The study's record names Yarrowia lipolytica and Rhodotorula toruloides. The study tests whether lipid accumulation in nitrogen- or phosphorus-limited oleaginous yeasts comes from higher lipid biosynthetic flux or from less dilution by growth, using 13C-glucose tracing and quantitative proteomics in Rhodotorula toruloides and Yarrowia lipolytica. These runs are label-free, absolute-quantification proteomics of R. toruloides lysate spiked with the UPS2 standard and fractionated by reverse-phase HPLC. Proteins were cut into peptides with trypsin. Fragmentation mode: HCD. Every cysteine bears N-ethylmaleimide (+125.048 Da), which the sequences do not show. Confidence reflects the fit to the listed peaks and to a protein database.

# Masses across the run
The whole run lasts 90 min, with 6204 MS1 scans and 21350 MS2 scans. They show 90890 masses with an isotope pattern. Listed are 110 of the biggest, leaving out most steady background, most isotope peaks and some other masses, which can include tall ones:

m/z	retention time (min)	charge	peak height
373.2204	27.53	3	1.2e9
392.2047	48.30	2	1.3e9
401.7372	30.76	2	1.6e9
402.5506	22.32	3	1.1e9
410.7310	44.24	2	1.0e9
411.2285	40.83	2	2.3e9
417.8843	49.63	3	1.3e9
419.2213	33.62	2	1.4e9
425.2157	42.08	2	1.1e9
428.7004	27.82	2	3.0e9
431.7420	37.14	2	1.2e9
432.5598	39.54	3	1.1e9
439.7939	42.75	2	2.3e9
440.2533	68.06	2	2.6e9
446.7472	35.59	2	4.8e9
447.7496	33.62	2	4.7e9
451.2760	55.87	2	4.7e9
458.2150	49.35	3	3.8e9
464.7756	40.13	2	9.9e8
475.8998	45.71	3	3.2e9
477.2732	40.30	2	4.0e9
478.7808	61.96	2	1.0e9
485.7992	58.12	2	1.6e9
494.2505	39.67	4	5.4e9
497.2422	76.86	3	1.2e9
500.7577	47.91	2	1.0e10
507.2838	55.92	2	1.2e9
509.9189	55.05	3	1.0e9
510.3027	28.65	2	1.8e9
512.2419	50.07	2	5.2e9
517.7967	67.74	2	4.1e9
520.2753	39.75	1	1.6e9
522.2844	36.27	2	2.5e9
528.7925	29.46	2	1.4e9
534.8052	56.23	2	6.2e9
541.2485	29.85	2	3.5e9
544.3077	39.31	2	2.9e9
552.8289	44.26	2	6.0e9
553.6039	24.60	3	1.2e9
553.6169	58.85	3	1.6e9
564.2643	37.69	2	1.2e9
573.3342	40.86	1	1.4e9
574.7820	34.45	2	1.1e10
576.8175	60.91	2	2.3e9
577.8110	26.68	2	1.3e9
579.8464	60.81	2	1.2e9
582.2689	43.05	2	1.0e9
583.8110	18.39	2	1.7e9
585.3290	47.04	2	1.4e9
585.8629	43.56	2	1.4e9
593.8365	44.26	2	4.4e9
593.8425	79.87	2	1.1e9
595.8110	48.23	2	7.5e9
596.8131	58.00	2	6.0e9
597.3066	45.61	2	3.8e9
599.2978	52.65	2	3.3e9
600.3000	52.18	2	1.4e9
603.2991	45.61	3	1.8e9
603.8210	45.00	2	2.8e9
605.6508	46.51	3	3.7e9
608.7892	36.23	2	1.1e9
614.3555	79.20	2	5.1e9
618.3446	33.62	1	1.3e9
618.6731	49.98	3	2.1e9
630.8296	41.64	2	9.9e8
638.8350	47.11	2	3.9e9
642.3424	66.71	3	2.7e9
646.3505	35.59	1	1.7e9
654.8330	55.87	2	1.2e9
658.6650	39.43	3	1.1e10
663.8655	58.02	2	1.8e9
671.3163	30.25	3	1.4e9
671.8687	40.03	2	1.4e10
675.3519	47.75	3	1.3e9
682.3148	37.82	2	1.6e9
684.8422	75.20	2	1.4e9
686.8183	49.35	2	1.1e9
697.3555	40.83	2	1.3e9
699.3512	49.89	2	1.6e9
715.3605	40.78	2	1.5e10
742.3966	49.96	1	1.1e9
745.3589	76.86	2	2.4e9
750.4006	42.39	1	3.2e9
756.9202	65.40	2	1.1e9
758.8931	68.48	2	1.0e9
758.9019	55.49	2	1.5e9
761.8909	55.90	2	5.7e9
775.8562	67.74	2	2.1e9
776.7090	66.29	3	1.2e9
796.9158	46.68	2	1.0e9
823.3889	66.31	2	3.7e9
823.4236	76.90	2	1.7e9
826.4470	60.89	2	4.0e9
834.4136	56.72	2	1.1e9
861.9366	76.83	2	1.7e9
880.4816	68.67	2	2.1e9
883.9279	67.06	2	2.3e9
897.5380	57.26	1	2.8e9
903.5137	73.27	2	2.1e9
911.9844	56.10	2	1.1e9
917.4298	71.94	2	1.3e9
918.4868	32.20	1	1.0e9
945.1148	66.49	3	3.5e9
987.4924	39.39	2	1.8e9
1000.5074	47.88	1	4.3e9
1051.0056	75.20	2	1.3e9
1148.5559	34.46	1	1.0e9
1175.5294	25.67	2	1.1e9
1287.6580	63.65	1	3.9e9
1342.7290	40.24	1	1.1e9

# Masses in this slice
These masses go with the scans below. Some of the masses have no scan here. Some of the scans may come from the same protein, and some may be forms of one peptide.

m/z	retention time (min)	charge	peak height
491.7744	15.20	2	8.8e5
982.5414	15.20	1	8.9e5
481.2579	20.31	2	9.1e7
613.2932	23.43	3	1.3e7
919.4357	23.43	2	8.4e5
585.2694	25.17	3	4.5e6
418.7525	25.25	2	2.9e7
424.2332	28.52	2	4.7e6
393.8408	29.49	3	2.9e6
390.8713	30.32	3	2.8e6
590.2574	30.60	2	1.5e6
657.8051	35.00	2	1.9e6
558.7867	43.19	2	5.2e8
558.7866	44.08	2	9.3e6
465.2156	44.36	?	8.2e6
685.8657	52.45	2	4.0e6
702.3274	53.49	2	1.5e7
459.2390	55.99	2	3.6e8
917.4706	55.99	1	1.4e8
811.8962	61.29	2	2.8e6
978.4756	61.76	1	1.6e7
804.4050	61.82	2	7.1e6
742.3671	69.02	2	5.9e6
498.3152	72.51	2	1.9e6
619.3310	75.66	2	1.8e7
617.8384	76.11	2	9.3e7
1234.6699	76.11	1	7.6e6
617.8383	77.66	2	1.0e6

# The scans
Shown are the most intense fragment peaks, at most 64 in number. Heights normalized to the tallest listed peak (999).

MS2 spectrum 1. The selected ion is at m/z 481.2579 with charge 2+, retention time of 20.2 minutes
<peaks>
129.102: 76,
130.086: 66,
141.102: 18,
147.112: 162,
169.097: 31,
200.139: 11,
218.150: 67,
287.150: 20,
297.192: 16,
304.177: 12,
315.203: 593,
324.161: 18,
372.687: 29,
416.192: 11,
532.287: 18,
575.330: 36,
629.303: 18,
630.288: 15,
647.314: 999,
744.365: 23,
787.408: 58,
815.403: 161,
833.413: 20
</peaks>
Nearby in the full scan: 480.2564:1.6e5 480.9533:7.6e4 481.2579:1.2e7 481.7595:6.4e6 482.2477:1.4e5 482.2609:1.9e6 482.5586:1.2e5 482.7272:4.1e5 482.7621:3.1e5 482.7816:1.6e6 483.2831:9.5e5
Top hit: FREVDPAK
Confidence in the match: 99%
Protein: FGENESH: predicted gene_2.382 protein (FGENESH: predicted gene_2.382, A0A0K3C9N9)
Identified fragments: 129.102 = y1-18 | 130.086 = y1-17 | 141.102 = int(PA-28) | 147.112 = y1 | 169.097 = int(PA) | 200.139 = y2-18 | 218.150 = y2 | 287.150 = b2-17 | 297.192 = y3-18 | 304.177 = b2 | 315.203 = y3 | 324.161 = b5^2 | 372.687 = b6^2 | 416.192 = b3-17 | 532.287 = b4 | 629.303 = b5-18 | 630.288 = b5-17 | 647.314 = b5 | 744.365 = b6 | 787.408 = a7 | 815.403 = b7

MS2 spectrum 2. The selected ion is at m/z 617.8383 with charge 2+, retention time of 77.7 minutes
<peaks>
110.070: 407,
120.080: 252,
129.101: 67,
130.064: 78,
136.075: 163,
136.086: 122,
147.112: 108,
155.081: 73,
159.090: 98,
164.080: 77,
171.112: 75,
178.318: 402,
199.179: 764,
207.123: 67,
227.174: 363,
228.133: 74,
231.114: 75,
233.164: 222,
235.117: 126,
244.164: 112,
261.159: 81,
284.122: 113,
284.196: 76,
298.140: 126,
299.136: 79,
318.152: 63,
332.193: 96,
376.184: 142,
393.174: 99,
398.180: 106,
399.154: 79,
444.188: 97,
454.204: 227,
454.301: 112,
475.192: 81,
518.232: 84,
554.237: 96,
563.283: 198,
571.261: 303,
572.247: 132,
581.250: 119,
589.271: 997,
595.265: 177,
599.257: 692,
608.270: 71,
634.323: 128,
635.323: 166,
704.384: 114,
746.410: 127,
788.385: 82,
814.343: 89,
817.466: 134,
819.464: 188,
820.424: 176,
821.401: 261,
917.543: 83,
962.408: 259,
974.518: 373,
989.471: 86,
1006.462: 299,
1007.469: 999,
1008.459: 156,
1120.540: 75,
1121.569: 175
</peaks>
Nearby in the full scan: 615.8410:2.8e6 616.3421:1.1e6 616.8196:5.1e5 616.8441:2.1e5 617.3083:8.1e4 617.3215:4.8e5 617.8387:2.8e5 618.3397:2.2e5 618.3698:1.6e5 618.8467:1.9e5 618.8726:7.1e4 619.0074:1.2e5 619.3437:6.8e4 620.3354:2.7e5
Top hit: IFDIEYPLPK
Confidence in the match: 99%
Protein: Aminopeptidase (FGENESH: predicted gene_1.624, A0A0K3C7F8)
Identified fragments: 120.080 = immonium F | 129.101 = y1-18 | 136.075 = immonium Y | 147.112 = y1 | 233.164 = a2 | 244.164 = y2 | 261.159 = b2 | 376.184 = b3 | 454.301 = y4 | 746.410 = y6 | 974.518 = y8 | 1121.569 = y9

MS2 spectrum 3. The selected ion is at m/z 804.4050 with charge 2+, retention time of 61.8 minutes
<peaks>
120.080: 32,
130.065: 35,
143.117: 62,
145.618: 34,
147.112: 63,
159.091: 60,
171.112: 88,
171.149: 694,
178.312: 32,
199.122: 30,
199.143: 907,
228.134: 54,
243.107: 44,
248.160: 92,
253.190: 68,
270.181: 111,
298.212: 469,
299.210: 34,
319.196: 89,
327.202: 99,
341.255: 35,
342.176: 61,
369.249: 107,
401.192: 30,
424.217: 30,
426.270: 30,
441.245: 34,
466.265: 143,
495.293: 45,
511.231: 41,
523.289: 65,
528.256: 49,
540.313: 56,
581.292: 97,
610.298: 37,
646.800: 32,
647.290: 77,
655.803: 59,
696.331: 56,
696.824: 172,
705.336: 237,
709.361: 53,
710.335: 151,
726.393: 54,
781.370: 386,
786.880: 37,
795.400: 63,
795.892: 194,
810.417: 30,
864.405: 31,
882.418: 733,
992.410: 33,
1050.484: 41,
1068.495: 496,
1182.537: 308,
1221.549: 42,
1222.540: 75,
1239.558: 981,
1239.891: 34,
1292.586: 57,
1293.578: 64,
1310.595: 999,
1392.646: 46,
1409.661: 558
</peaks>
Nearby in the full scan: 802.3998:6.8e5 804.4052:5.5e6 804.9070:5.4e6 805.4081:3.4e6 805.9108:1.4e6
Top hit: VVVAGNWTAEDFATK
Confidence in the match: 99%
Protein: assimilatory sulfite reductase (NADPH) (AAT19DRAFT_10374, A0A2T0A0H7)
Identified fragments: 120.080 = immonium F | 143.117 = int(VA-28) | 147.112 = y1 | 159.091 = immonium W | 171.112 = int(VA) | 171.149 = a2 | 199.143 = b2 | 228.134 = int(VAG) | 243.107 = int(AGN) | 248.160 = y2 | 270.181 = int(VVA) | 298.212 = b3 | 319.196 = y3 | 327.202 = int(VVAG) | 341.255 = a4 | 342.176 = int(VAGN) | 369.249 = b4 | 426.270 = b5 | 466.265 = y4 | 523.289 = b6-17 | 540.313 = b6 | 581.292 = y5 | 646.800 = y12-18^2 | 647.290 = y12-17^2 | 655.803 = y12^2 | 696.331 = y13-18^2 | 696.824 = y13-17^2 | 705.336 = y13^2 | 709.361 = b7-17 | 710.335 = y6 | 726.393 = b7 | 781.370 = y7 | 795.400 = precursor-18^2 | 795.892 = precursor-17^2 | 810.417 = b8-17 | 864.405 = y8-18 | 882.418 = y8 | 1050.484 = y9-18 | 1068.495 = y9 | 1182.537 = y10 | 1221.549 = y11-18 | 1222.540 = y11-17 | 1239.558 = y11 | 1292.586 = y12-18 | 1293.578 = y12-17 | 1310.595 = y12 | 1392.646 = y13-17 | 1409.661 = y13

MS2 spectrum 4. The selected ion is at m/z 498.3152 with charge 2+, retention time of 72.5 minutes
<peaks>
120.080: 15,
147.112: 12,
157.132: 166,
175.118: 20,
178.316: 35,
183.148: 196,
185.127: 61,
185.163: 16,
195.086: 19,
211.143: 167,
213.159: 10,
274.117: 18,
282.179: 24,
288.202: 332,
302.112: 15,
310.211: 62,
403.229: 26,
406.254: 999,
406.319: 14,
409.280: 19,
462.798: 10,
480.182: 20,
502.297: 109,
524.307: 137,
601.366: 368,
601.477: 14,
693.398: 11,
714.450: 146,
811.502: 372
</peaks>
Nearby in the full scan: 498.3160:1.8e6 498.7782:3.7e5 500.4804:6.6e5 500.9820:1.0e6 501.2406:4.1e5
Top hit: ALPLVVDIR
Confidence in the match: 99%
Protein: Short-chain dehydrogenase/reductase SDR family protein (Rt10032_c09g3858, A0A511KHI5)
Identified fragments: 157.132 = a2 | 175.118 = y1 | 183.148 = int(LP-28) | 185.127 = b2 | 185.163 = int(LV-28) | 211.143 = int(LP) | 213.159 = int(LV) | 282.179 = b3 | 288.202 = y2 | 310.211 = int(PLV) | 403.229 = y3 | 406.254 = y7^2 | 409.280 = int(PLVV) | 462.798 = y8^2 | 502.297 = y4 | 524.307 = int(PLVVD) | 601.366 = y5 | 714.450 = y6 | 811.502 = y7

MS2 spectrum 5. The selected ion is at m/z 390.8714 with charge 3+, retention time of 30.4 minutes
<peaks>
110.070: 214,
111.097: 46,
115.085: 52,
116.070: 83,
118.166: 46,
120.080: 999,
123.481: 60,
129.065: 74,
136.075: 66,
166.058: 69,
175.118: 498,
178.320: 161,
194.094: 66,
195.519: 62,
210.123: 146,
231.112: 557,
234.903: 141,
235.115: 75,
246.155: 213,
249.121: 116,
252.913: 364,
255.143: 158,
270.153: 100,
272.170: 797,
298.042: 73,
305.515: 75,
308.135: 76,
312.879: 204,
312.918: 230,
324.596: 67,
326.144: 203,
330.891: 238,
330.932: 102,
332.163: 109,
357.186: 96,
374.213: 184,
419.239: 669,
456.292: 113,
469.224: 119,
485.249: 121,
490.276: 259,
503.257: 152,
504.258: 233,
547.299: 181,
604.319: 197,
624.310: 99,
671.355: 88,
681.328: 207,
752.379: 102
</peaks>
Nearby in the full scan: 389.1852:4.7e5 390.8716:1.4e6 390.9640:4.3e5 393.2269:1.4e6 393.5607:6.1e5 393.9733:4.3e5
Top hit: TSHLGAGGAFPR
Confidence in the match: 99%
Protein: Aminopeptidase (FGENESH: predicted gene_1.624, A0A0K3C7F8)
Identified fragments: 110.070 = immonium H | 120.080 = immonium F | 129.065 = int(GA) | 175.118 = y1 | 210.123 = y3^2 | 255.143 = y2-17 | 272.170 = y2 | 308.135 = b3-18 | 326.144 = b3 | 332.163 = b8-18^2 | 357.186 = y11^3 | 419.239 = y3 | 490.276 = y4 | 547.299 = y5 | 604.319 = y6 | 624.310 = b7 | 681.328 = b8

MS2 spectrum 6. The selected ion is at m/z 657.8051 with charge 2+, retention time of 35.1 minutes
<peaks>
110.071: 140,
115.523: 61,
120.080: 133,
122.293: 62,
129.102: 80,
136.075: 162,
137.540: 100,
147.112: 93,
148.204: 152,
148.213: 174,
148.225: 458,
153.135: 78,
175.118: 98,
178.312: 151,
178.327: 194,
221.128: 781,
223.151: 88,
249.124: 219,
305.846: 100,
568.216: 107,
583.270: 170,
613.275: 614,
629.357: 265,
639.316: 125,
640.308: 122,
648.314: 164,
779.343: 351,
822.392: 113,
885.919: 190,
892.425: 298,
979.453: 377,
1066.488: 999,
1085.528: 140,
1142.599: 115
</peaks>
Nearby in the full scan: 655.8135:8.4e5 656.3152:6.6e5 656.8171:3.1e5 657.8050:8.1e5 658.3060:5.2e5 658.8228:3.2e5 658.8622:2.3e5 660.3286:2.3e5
Top hit: TFSSLSTEEDAK
Confidence in the match: 90%
Protein: Aminopeptidase (FGENESH: predicted gene_1.624, A0A0K3C7F8)
Identified fragments: 120.080 = immonium F | 129.102 = y1-18 | 147.112 = y1 | 221.128 = a2 | 249.124 = b2 | 779.343 = y7 | 892.425 = y8 | 979.453 = y9 | 1066.488 = y10

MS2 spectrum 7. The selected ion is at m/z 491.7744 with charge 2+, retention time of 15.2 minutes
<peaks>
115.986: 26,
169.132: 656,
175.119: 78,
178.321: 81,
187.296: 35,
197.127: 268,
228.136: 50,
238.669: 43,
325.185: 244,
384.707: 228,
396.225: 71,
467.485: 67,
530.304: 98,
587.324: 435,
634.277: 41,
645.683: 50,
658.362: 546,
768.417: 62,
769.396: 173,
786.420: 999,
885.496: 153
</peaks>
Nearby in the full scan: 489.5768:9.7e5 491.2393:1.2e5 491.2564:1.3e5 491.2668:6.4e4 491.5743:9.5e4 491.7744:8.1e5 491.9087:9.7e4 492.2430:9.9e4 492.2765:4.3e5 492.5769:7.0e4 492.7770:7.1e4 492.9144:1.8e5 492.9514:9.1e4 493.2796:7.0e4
Top hit: VPGAAAGGAVGR
Confidence in the match: 90%
Could also be: PVQAGGGLQR 10%
Protein: Rad60/SUMO-like domain-containing protein (FGENESH: predicted gene_11.50, A0A0K3CL61)
Identified fragments, assuming the first: 169.132 = a2 | 175.119 = y1 | 197.127 = b2 | 325.185 = b4 | 396.225 = b5 | 587.324 = y7 | 658.362 = y8 | 769.396 = y10-17 | 786.420 = y10

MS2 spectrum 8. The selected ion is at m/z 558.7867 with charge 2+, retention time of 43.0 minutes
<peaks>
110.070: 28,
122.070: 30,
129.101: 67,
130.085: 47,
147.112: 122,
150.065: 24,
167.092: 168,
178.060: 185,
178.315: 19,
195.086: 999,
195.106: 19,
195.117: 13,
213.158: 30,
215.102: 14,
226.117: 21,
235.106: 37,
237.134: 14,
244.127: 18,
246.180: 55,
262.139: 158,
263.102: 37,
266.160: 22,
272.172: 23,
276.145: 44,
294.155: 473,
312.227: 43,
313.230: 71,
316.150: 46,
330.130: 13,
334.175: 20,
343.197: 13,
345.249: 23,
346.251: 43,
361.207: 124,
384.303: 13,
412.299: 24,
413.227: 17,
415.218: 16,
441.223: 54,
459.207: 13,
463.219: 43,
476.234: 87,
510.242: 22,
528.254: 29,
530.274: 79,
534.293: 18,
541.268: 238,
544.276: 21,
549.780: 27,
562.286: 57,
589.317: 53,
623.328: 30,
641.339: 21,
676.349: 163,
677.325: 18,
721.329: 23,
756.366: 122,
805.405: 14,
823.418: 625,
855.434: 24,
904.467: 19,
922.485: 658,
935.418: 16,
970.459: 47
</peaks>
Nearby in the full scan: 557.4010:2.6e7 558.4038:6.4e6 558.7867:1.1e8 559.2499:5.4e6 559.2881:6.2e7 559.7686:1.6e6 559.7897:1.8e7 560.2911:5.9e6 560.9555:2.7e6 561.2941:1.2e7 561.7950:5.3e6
Top hit: GHVFSIDVDK
Confidence in the match: 99%
Protein: assimilatory sulfite reductase (NADPH) (AAT19DRAFT_10374, A0A2T0A0H7)
Identified fragments: 110.070 = immonium H | 129.101 = y1-18 | 130.085 = y1-17 | 147.112 = y1 | 167.092 = a2 | 195.086 = b2 | 215.102 = int(DV) | 235.106 = int(FS) | 237.134 = int(HV) | 244.127 = y2-18 | 262.139 = y2 | 266.160 = a3 | 276.145 = b3-18 | 294.155 = b3 | 316.150 = int(SID) | 330.130 = int(DVD) | 334.175 = int(VFS) | 343.197 = y3-18 | 361.207 = y3 | 413.227 = a4 | 415.218 = int(SIDV) | 441.223 = b4 | 459.207 = y4-17 | 463.219 = int(FSID) | 476.234 = y4 | 510.242 = b5-18 | 528.254 = b5 | 530.274 = y9^2 | 549.780 = precursor-18^2 | 589.317 = y5 | 623.328 = b6-18 | 641.339 = b6 | 676.349 = y6 | 756.366 = b7 | 805.405 = y7-18 | 823.418 = y7 | 855.434 = b8 | 904.467 = y8-18 | 922.485 = y8 | 970.459 = b9

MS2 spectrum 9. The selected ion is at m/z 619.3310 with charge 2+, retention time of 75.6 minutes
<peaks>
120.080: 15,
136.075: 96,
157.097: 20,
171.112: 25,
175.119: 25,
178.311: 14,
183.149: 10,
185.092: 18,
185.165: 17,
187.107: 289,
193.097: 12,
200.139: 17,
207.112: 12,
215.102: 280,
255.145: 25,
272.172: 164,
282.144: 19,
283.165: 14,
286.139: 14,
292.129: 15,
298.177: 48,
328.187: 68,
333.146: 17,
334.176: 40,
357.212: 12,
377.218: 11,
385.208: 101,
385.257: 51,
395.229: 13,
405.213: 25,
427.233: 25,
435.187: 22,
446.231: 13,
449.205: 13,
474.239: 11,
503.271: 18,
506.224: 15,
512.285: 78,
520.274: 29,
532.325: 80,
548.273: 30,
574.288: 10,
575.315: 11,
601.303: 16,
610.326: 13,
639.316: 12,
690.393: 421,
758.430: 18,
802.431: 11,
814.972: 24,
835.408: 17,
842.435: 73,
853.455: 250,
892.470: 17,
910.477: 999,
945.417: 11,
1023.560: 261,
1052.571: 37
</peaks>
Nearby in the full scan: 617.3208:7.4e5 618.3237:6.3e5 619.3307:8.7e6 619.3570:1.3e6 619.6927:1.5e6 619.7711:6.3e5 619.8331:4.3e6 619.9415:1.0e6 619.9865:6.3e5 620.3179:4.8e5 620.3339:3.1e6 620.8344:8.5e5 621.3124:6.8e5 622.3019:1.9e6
Top hit: DVIGYASFIPR
Confidence in the match: 99%
Protein: ATP-dependent DNA helicase II subunit 1 (RHTO0S_06e00408g, A0A061B2Q0)
Identified fragments: 120.080 = immonium F | 136.075 = immonium Y | 171.112 = int(IG) | 175.119 = y1 | 187.107 = a2 | 215.102 = b2 | 255.145 = y2-17 | 272.172 = y2 | 292.129 = int(GYA) | 328.187 = b3 | 334.176 = int(IGY) | 357.212 = a4 | 385.208 = b4 | 385.257 = y3 | 405.213 = int(IGYA) | 427.233 = y7^2 | 512.285 = y9^2 | 520.274 = a5 | 532.325 = y4 | 548.273 = b5 | 601.303 = b6-18 | 610.326 = precursor-18^2 | 690.393 = y6 | 853.455 = y7 | 892.470 = y8-18 | 910.477 = y8 | 1023.560 = y9

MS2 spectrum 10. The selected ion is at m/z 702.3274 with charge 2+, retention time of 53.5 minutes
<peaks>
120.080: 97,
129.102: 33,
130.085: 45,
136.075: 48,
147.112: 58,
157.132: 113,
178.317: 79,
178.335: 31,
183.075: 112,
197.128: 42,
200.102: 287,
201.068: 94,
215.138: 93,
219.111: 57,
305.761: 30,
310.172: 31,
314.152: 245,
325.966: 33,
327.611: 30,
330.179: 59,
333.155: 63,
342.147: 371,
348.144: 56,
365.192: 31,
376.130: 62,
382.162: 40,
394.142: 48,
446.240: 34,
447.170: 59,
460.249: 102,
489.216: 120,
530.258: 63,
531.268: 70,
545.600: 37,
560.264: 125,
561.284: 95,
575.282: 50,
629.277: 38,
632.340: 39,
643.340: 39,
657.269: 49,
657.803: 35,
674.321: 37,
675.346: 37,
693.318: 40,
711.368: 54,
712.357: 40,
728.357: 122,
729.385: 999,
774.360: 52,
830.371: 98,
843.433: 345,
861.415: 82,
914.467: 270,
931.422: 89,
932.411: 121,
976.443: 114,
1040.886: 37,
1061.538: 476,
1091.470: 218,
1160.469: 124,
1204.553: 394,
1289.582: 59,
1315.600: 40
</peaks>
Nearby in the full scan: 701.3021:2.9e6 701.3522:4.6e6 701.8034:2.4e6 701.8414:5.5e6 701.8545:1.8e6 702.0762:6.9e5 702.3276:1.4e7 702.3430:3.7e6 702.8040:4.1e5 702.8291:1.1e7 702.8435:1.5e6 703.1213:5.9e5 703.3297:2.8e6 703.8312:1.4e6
Top hit: AQLDDSMLGYYK
Confidence in the match: 99%
Protein: Aminopeptidase (FGENESH: predicted gene_1.624, A0A0K3C7F8)
Identified fragments: 129.102 = y1-18 | 130.085 = y1-17 | 136.075 = immonium Y | 147.112 = y1 | 183.075 = b2-17 | 200.102 = b2 | 310.172 = y2 | 530.258 = y4 | 643.340 = y5 | 657.803 = y11-18^2 | 693.318 = precursor-18^2 | 861.415 = y7 | 931.422 = b9 | 976.443 = y8 | 1091.470 = y9 | 1204.553 = y10 | 1315.600 = y11-17

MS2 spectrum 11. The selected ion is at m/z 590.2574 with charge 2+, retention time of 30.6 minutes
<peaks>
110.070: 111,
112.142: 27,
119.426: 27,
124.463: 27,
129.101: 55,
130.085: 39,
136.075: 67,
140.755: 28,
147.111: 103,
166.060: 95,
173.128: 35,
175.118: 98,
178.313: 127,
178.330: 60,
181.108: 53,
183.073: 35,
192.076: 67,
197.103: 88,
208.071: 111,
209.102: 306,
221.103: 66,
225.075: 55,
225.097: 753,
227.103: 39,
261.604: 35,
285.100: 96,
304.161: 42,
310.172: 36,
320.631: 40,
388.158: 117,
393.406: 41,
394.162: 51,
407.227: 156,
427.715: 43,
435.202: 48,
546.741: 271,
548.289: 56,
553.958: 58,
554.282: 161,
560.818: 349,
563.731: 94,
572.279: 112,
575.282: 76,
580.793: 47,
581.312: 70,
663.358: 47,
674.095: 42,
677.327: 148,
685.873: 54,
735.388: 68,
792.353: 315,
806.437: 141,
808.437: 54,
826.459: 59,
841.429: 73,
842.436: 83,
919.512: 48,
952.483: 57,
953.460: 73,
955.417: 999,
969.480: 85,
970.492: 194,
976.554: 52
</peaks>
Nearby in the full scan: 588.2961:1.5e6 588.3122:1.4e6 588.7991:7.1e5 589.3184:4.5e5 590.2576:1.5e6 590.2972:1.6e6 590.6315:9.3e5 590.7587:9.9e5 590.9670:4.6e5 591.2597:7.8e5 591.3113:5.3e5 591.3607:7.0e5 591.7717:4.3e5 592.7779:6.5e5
Top hit: SHYDEIMER
Confidence in the match: 99%
Protein: Aminopeptidase (FGENESH: predicted gene_1.624, A0A0K3C7F8)
Identified fragments: 110.070 = immonium H | 136.075 = immonium Y | 175.118 = y1 | 197.103 = a2 | 225.097 = b2 | 304.161 = y2 | 388.158 = b3 | 435.202 = y3 | 546.741 = y8^2 | 548.289 = y4 | 677.327 = y5 | 792.353 = y6 | 955.417 = y7

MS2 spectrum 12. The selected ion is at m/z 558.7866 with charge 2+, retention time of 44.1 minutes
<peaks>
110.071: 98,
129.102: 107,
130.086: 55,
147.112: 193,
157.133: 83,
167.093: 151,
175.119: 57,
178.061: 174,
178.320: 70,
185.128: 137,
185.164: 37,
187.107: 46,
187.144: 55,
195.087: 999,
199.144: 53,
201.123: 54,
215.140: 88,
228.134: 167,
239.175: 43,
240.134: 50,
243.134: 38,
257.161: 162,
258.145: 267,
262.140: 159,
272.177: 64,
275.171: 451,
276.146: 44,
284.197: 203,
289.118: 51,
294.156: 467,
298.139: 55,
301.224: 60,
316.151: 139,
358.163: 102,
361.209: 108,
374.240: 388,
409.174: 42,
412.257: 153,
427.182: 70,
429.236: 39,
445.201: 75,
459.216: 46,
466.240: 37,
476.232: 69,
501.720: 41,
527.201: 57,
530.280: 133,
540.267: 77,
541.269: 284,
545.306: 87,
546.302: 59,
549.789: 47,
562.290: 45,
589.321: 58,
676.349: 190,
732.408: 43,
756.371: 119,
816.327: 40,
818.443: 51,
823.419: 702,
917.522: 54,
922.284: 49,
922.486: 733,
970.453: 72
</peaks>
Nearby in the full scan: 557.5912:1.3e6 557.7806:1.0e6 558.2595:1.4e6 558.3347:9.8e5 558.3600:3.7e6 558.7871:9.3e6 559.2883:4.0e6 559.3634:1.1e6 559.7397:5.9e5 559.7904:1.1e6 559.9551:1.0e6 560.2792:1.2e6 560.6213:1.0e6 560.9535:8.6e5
The same precursor as scan 8. Recurring here: that scan's y2, y3, y4, y5, y6, y7, y8 and y9^2.
Top hit: GHVFSIDVDK
Confidence in the match: 99%
Protein: assimilatory sulfite reductase (NADPH) (AAT19DRAFT_10374, A0A2T0A0H7)
Identified fragments: 110.071 = immonium H | 129.102 = y1-18 | 130.086 = y1-17 | 147.112 = y1 | 167.093 = a2 | 195.087 = b2 | 201.123 = int(SI) | 262.140 = y2 | 276.146 = b3-18 | 294.156 = b3 | 298.139 = int(SID-18) | 316.151 = int(SID) | 361.209 = y3 | 476.232 = y4 | 530.280 = y9^2 | 589.321 = y5 | 676.349 = y6 | 756.371 = b7 | 823.419 = y7 | 922.486 = y8 | 970.453 = b9

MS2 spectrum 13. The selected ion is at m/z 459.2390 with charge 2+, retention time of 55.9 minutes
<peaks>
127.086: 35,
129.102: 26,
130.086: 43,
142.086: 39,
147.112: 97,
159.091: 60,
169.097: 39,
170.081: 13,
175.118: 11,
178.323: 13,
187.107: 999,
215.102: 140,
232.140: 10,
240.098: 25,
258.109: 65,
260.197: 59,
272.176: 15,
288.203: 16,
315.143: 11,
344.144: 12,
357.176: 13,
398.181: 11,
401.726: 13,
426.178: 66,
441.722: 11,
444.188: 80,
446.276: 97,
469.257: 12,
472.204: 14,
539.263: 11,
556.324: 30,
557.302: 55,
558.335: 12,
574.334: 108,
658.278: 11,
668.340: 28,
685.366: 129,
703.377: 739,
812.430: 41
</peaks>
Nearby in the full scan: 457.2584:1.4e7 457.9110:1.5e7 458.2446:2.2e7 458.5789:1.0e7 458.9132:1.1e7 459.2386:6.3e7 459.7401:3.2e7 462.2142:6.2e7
Top hit: DVEQWLK
Confidence in the match: 99%
Protein: Aminopeptidase (FGENESH: predicted gene_1.624, A0A0K3C7F8)
Identified fragments: 129.102 = y1-18 | 130.086 = y1-17 | 147.112 = y1 | 159.091 = immonium W | 187.107 = a2 | 215.102 = b2 | 240.098 = int(EQ-18) | 258.109 = int(EQ) | 260.197 = y2 | 315.143 = int(QW) | 344.144 = b3 | 357.176 = int(VEQ) | 401.726 = y6^2 | 426.178 = int(EQW-18) | 444.188 = int(EQW) | 446.276 = y3 | 472.204 = b4 | 556.324 = y4-18 | 557.302 = y4-17 | 574.334 = y4 | 658.278 = b5 | 685.366 = y5-18 | 703.377 = y5

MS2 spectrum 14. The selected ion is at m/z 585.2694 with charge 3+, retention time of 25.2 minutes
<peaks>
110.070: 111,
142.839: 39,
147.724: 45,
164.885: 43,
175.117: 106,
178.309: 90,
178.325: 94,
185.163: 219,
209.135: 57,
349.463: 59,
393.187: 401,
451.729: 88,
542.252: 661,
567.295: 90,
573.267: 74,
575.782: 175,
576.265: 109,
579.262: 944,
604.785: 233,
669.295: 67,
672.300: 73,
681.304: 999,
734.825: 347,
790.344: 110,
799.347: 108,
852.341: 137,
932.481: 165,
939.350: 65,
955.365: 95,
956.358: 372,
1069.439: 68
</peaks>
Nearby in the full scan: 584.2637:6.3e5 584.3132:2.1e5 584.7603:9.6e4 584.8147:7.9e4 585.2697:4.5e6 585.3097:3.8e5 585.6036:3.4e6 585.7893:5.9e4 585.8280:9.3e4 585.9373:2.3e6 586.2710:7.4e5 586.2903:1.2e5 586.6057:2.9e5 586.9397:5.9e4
Top hit: ERMESLRGGETDMSR
Confidence in the match: 90%
Protein: Sorting nexin-4 (FGENESH: predicted gene_2.584, A0A0K3C777)
Identified fragments: 175.117 = y1 | 393.187 = y3 | 451.729 = b7^2 | 542.252 = y14^3 | 573.267 = b10^2 | 579.262 = precursor-18^3 | 604.785 = y11^2 | 669.295 = y12^2 | 672.300 = b12-18^2 | 681.304 = b12^2 | 734.825 = y13^2 | 790.344 = b14^2 | 852.341 = y8

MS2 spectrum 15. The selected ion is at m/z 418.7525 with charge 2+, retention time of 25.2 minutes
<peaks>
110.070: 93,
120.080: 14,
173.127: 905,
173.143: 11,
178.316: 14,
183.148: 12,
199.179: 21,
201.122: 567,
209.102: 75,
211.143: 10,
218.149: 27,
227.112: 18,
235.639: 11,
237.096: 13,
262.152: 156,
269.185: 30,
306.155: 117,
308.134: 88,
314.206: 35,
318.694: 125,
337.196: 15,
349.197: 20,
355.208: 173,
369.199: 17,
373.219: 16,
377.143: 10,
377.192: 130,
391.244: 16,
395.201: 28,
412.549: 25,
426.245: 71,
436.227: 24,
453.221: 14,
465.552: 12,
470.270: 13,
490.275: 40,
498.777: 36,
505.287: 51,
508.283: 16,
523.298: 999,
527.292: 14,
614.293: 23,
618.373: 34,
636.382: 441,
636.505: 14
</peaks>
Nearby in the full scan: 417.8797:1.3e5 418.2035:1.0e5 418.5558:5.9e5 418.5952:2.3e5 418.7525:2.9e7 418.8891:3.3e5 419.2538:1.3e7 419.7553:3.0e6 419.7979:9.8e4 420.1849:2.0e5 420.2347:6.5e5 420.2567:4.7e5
Top hit: SLLPAHAK
Confidence in the match: 95%
Protein: assimilatory sulfite reductase (NADPH) (AAT19DRAFT_10374, A0A2T0A0H7)
Identified fragments: 110.070 = immonium H | 173.127 = a2 | 183.148 = int(LP-28) | 201.122 = b2 | 209.102 = int(AH) | 211.143 = int(LP) | 218.149 = y2 | 262.152 = y5^2 | 306.155 = int(PAH) | 314.206 = b3 | 318.694 = y6^2 | 337.196 = y3-18 | 355.208 = y3 | 377.192 = int(PAHA) | 426.245 = y4 | 523.298 = y5 | 636.382 = y6

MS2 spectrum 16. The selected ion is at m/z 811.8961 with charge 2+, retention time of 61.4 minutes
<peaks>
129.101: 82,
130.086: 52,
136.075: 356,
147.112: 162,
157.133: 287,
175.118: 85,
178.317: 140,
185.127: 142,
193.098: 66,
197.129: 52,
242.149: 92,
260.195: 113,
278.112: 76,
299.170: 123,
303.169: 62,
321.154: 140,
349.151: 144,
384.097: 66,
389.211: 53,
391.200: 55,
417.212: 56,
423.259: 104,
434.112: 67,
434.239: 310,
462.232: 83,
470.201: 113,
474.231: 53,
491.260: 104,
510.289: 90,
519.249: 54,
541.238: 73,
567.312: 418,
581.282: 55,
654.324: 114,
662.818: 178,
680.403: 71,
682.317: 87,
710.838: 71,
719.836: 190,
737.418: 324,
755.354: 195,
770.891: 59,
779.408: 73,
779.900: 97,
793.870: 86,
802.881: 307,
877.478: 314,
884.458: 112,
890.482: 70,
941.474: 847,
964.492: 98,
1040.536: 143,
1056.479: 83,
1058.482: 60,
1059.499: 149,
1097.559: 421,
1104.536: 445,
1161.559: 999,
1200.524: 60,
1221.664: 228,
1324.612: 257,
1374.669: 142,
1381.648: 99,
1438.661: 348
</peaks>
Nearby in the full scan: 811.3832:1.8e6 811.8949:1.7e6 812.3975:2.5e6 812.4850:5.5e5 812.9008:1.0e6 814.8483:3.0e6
Top hit: LAGGYGYGM[Oxidation]GIGSYLK
Confidence in the match: 99%
Protein: Sorting nexin-4 (FGENESH: predicted gene_2.584, A0A0K3C777)
Identified fragments: 129.101 = y1-18 | 130.086 = y1-17 | 136.075 = immonium Y | 147.112 = y1 | 157.133 = a2 | 185.127 = b2 | 242.149 = b3 | 260.195 = y2 | 278.112 = int(GGY) | 299.170 = b4 | 349.151 = int(AGGY) | 423.259 = y3 | 434.239 = a5 | 462.232 = b5 | 491.260 = a6 | 510.289 = y4 | 519.249 = b6 | 567.312 = y5 | 581.282 = y11^2 | 654.324 = a7 | 662.818 = y12^2 | 680.403 = y6 | 682.317 = b7 | 710.838 = y14-18^2 | 719.836 = y14^2 | 737.418 = y7 | 755.354 = y15^2 | 779.900 = precursor-64^2 | 802.881 = precursor-18^2 | 877.478 = y9-64 | 884.458 = y8 | 941.474 = y9 | 1040.536 = y10-64 | 1056.479 = b11 | 1097.559 = y11-64 | 1104.536 = y10 | 1161.559 = y11 | 1200.524 = b13 | 1324.612 = y12 | 1374.669 = y14-64 | 1381.648 = y13 | 1438.661 = y14

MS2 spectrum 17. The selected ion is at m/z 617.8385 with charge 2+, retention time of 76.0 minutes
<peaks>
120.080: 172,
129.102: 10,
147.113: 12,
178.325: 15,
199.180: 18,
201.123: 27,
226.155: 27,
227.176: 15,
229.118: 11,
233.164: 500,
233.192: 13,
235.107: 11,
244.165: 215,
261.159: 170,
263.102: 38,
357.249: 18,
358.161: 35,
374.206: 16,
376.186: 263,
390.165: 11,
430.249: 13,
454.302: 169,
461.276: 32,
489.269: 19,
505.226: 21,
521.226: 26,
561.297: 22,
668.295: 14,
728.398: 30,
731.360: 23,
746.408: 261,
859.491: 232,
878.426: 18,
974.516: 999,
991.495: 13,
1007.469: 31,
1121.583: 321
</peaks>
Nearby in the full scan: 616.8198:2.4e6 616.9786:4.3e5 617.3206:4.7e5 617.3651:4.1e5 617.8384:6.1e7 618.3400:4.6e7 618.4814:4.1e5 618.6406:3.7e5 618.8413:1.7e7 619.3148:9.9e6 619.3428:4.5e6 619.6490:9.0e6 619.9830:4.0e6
The same precursor as scan 2, but 2 min earlier. Recurring here: scan 2's b2, b3, y1, y2, y4, y6, y8 and y9.
Top hit: IFDIEYPLPK
Confidence in the match: 99%
Protein: Aminopeptidase (FGENESH: predicted gene_1.624, A0A0K3C7F8)
Identified fragments: 120.080 = immonium F | 129.102 = y1-18 | 147.113 = y1 | 201.123 = int(DI-28) | 226.155 = y2-18 | 229.118 = int(DI) | 233.164 = a2 | 235.107 = int(FD-28) | 244.165 = y2 | 261.159 = b2 | 263.102 = int(FD) | 357.249 = y3 | 358.161 = int(DIE) | 374.206 = int(YPL) | 376.186 = b3 | 390.165 = int(EYP) | 430.249 = y7^2 | 454.302 = y4 | 461.276 = a4 | 489.269 = b4 | 505.226 = int(FDIE) | 521.226 = int(DIEY) | 561.297 = y9^2 | 728.398 = y6-18 | 746.408 = y6 | 859.491 = y7 | 878.426 = b7 | 974.516 = y8 | 1121.583 = y9

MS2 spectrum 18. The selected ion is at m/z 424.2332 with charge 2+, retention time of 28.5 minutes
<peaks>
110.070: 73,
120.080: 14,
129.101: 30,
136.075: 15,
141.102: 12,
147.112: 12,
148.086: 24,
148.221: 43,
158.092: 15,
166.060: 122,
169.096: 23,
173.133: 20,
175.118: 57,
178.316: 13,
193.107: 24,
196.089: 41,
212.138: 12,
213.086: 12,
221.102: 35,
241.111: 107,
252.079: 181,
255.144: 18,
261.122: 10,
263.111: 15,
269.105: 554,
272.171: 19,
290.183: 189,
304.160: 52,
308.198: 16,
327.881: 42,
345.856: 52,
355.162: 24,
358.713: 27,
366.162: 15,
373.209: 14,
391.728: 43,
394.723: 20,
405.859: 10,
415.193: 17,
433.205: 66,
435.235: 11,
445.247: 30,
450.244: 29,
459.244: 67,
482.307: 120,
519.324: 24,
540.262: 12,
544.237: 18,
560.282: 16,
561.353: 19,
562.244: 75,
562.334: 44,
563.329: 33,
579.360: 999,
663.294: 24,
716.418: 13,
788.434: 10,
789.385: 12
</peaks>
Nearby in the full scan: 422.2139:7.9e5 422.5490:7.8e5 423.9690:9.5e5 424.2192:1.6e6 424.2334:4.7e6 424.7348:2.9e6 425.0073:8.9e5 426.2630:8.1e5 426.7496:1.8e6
Top hit: MHPPLPR
Confidence in the match: 99%
Protein: histidine kinase (FGENESH: predicted gene_1.16, A0A0K3C6R1)
Identified fragments: 110.070 = immonium H | 158.092 = y1-17 | 175.118 = y1 | 241.111 = a2 | 255.144 = y2-17 | 269.105 = b2 | 272.171 = y2 | 290.183 = y5^2 | 308.198 = int(PPL) | 358.713 = y6^2 | 366.162 = b3 | 482.307 = y4 | 562.334 = y5-17 | 579.360 = y5 | 716.418 = y6
Apparently also in the isolation window: KPSHLPAGELTEEER (4+), giving 304.160 = y2 | 433.205 = y3 | 450.244 = b4 | 562.244 = y4 | 563.329 = b5 | 663.294 = y5 | 788.434 = b8

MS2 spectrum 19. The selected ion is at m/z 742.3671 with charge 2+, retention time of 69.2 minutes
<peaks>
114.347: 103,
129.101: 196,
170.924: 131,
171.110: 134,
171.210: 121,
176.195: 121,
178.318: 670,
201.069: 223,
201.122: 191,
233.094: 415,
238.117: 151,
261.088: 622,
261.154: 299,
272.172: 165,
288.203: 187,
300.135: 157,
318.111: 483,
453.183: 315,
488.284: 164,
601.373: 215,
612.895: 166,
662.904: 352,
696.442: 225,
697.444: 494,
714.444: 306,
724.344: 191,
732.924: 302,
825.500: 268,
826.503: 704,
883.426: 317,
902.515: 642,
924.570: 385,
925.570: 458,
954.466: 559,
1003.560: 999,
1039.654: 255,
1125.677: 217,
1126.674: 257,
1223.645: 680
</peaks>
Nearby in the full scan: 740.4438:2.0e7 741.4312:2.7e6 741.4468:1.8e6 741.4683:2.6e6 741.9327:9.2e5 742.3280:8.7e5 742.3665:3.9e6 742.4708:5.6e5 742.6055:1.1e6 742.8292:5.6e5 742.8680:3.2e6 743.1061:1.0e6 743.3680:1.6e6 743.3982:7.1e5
Top hit: MEGYTGMLLNINK
Confidence in the match: 99%
Protein: histidine kinase (FGENESH: predicted gene_1.16, A0A0K3C6R1)
Identified fragments: 129.101 = y1-18 | 233.094 = a2 | 261.088 = b2 | 261.154 = y2 | 318.111 = b3 | 453.183 = int(YTGM) | 488.284 = y4 | 601.373 = y5 | 714.444 = y6 | 902.515 = y8 | 1003.560 = y9 | 1223.645 = y11

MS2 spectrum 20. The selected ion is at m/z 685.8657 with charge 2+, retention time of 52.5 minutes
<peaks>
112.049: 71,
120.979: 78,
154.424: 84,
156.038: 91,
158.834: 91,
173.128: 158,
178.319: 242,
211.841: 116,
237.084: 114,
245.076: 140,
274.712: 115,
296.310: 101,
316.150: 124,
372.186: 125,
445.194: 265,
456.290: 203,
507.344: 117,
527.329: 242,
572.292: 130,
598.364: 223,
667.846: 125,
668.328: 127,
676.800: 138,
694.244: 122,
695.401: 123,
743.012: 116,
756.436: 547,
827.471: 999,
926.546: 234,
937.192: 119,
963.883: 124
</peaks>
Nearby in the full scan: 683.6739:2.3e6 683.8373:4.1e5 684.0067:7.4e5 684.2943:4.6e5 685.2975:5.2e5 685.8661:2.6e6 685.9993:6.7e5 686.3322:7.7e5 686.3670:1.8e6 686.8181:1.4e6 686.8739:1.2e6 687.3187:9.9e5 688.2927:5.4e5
Top hit: SIDEVAASAAPLAR
Confidence in the match: 99%
Protein: Rad60/SUMO-like domain-containing protein (FGENESH: predicted gene_11.50, A0A0K3CL61)
Identified fragments: 173.128 = a2 | 245.076 = int(DE) | 316.150 = b3 | 445.194 = b4 | 456.290 = y4 | 527.329 = y5 | 598.364 = y6 | 668.328 = b7-18 | 756.436 = y8 | 827.471 = y9 | 926.546 = y10

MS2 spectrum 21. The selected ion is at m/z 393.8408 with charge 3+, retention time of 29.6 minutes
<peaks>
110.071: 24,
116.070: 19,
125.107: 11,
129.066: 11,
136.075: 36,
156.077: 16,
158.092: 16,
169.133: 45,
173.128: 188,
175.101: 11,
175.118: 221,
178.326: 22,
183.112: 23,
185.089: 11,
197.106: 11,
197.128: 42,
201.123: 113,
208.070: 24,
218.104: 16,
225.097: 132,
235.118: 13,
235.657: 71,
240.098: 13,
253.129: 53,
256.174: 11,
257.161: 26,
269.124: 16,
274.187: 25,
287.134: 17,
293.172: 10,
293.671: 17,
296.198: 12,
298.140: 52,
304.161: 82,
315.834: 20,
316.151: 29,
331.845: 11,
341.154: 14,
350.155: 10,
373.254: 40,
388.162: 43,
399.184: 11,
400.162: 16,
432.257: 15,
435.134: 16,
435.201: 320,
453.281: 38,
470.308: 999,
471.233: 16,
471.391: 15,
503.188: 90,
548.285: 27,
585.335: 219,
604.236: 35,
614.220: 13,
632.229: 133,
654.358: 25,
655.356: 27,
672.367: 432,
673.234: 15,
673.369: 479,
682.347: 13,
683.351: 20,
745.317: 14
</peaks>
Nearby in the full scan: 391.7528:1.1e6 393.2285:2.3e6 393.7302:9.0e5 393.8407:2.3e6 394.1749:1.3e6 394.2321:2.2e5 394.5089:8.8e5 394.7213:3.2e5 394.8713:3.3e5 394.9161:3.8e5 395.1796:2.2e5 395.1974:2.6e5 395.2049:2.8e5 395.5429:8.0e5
Same neutral mass as scan 11, at another charge. The peaks in common include that scan's b2, b3, y1, y2, y3 and y4.
Top hit: SHYDEIMER
Confidence in the match: 99%
Protein: Aminopeptidase (FGENESH: predicted gene_1.624, A0A0K3C7F8)
Identified fragments: 110.071 = immonium H | 136.075 = immonium Y | 158.092 = y1-17 | 175.118 = y1 | 197.106 = a2 | 218.104 = y3^2 | 225.097 = b2 | 287.134 = y2-17 | 304.161 = y2 | 388.162 = b3 | 435.201 = y3 | 503.188 = b4 | 548.285 = y4 | 604.236 = a5 | 614.220 = b5-18 | 632.229 = b5 | 745.317 = b6

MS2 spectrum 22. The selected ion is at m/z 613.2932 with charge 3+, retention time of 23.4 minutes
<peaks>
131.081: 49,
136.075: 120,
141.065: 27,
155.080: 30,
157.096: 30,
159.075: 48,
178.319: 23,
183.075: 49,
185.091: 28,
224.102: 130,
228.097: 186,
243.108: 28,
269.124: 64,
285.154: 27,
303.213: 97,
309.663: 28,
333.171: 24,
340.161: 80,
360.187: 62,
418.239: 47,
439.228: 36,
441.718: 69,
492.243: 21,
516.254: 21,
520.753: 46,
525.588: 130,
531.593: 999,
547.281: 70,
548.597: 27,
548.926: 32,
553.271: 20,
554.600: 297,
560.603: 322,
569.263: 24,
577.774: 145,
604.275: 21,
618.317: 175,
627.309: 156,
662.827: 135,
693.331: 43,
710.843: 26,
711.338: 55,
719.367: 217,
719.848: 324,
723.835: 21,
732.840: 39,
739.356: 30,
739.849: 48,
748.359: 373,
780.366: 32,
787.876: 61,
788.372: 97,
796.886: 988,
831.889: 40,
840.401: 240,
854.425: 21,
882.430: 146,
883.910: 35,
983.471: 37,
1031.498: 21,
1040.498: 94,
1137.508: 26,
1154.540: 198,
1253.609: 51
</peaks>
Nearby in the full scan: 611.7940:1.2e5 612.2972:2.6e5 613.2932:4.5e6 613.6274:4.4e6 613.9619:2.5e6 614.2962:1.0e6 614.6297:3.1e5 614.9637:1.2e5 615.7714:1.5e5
Top hit: ASSPGNAVNGTYTAEDRK
Confidence in the match: 99%
Protein: histidine kinase (FGENESH: predicted gene_1.16, A0A0K3C6R1)
Identified fragments: 131.081 = a2 | 136.075 = immonium Y | 141.065 = b2-18 | 155.080 = int(PG) | 157.096 = int(SP-28) | 159.075 = b2 | 185.091 = int(SP) | 228.097 = b3-18 | 243.108 = int(GNA) | 269.124 = int(PGN) | 285.154 = int(NAV) | 303.213 = y2 | 309.663 = y5^2 | 340.161 = int(PGNA) | 360.187 = y6^2 | 418.239 = y3 | 439.228 = int(PGNAV) | 441.718 = y7^2 | 492.243 = y8^2 | 520.753 = y9^2 | 531.593 = y15^3 | 547.281 = y4 | 553.271 = int(PGNAVN) | 560.603 = y16^3 | 569.263 = y10-17^2 | 577.774 = y10^2 | 618.317 = y5 | 627.309 = y11^2 | 662.827 = y12^2 | 710.843 = y13-18^2 | 711.338 = y13-17^2 | 719.367 = y6 | 719.848 = y13^2 | 739.356 = y14-18^2 | 739.849 = y14-17^2 | 748.359 = y14^2 | 780.366 = b9-18 | 787.876 = y15-18^2 | 788.372 = y15-17^2 | 796.886 = y15^2 | 831.889 = y16-17^2 | 840.401 = y16^2 | 882.430 = y7 | 883.910 = y17^2 | 983.471 = y8 | 1040.498 = y9 | 1137.508 = y10-17 | 1154.540 = y10 | 1253.609 = y11

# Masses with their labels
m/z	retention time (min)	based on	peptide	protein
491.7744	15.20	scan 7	VPGAAAGGAVGR	Rad60/SUMO-like domain-containing protein (A0A0K3CL61)
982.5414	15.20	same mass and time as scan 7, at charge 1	VPGAAAGGAVGR	Rad60/SUMO-like domain-containing protein (A0A0K3CL61)
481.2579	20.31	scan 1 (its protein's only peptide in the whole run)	FREVDPAK	FGENESH: predicted gene_2.382 protein (A0A0K3C9N9) (rests on one peptide)
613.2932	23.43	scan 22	ASSPGNAVNGTYTAEDRK	histidine kinase (A0A0K3C6R1)
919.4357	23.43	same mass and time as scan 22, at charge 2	ASSPGNAVNGTYTAEDRK	histidine kinase (A0A0K3C6R1)
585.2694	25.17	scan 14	ERMESLRGGETDMSR	Sorting nexin-4 (A0A0K3C777)
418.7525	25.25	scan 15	SLLPAHAK	assimilatory sulfite reductase (NADPH) (A0A2T0A0H7)
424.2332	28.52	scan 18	MHPPLPR	histidine kinase (A0A0K3C6R1)
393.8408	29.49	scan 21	SHYDEIMER	Aminopeptidase (A0A0K3C7F8)
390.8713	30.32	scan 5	TSHLGAGGAFPR	Aminopeptidase (A0A0K3C7F8)
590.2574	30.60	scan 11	SHYDEIMER	Aminopeptidase (A0A0K3C7F8)
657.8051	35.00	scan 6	TFSSLSTEEDAK	Aminopeptidase (A0A0K3C7F8)
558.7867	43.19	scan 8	GHVFSIDVDK	assimilatory sulfite reductase (NADPH) (A0A2T0A0H7)
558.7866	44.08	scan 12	GHVFSIDVDK	assimilatory sulfite reductase (NADPH) (A0A2T0A0H7)
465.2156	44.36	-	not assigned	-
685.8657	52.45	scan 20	SIDEVAASAAPLAR	Rad60/SUMO-like domain-containing protein (A0A0K3CL61)
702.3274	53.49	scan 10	AQLDDSMLGYYK	Aminopeptidase (A0A0K3C7F8)
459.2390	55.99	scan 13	DVEQWLK	Aminopeptidase (A0A0K3C7F8)
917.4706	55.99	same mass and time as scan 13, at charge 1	DVEQWLK	Aminopeptidase (A0A0K3C7F8)
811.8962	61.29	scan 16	LAGGYGYGM[Oxidation]GIGSYLK	Sorting nexin-4 (A0A0K3C777)
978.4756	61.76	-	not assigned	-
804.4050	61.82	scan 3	VVVAGNWTAEDFATK	assimilatory sulfite reductase (NADPH) (A0A2T0A0H7)
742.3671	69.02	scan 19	MEGYTGMLLNINK	histidine kinase (A0A0K3C6R1)
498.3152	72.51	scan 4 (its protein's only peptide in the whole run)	ALPLVVDIR	Short-chain dehydrogenase/reductase SDR family protein (A0A511KHI5) (rests on one peptide)
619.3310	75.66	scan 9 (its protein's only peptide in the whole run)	DVIGYASFIPR	ATP-dependent DNA helicase II subunit 1 (A0A061B2Q0) (rests on one peptide)
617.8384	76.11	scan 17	IFDIEYPLPK	Aminopeptidase (A0A0K3C7F8)
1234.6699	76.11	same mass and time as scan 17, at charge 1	IFDIEYPLPK	Aminopeptidase (A0A0K3C7F8)
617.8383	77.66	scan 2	IFDIEYPLPK	Aminopeptidase (A0A0K3C7F8)

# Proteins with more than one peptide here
- Scans 2, 5, 6, 10, 11, 13, 17 and 21: 6 peptides of Aminopeptidase (FGENESH: predicted gene_1.624, A0A0K3C7F8). These scans cover residues 114-125, 186-197, 311-320, 855-863, 877-888 and 926-932 of its 938 residues.
- Scans 3, 8, 12 and 15: 3 peptides of assimilatory sulfite reductase (NADPH) (AAT19DRAFT_10374, A0A2T0A0H7). These scans cover residues 393-400, 505-519 and 537-546 of its 1427 residues.
- Scans 7 and 20: 2 peptides of Rad60/SUMO-like domain-containing protein (FGENESH: predicted gene_11.50, A0A0K3CL61). These scans cover residues 31-44 and 223-234 of its 758 residues.
- Scans 14 and 16: 2 peptides of Sorting nexin-4 (FGENESH: predicted gene_2.584, A0A0K3C777). These scans cover residues 376-406 of its 489 residues.
- Scans 18, 19 and 22: 3 peptides of histidine kinase (FGENESH: predicted gene_1.16, A0A0K3C6R1). These scans cover residues 1-7, 470-482 and 1108-1125 of its 1197 residues.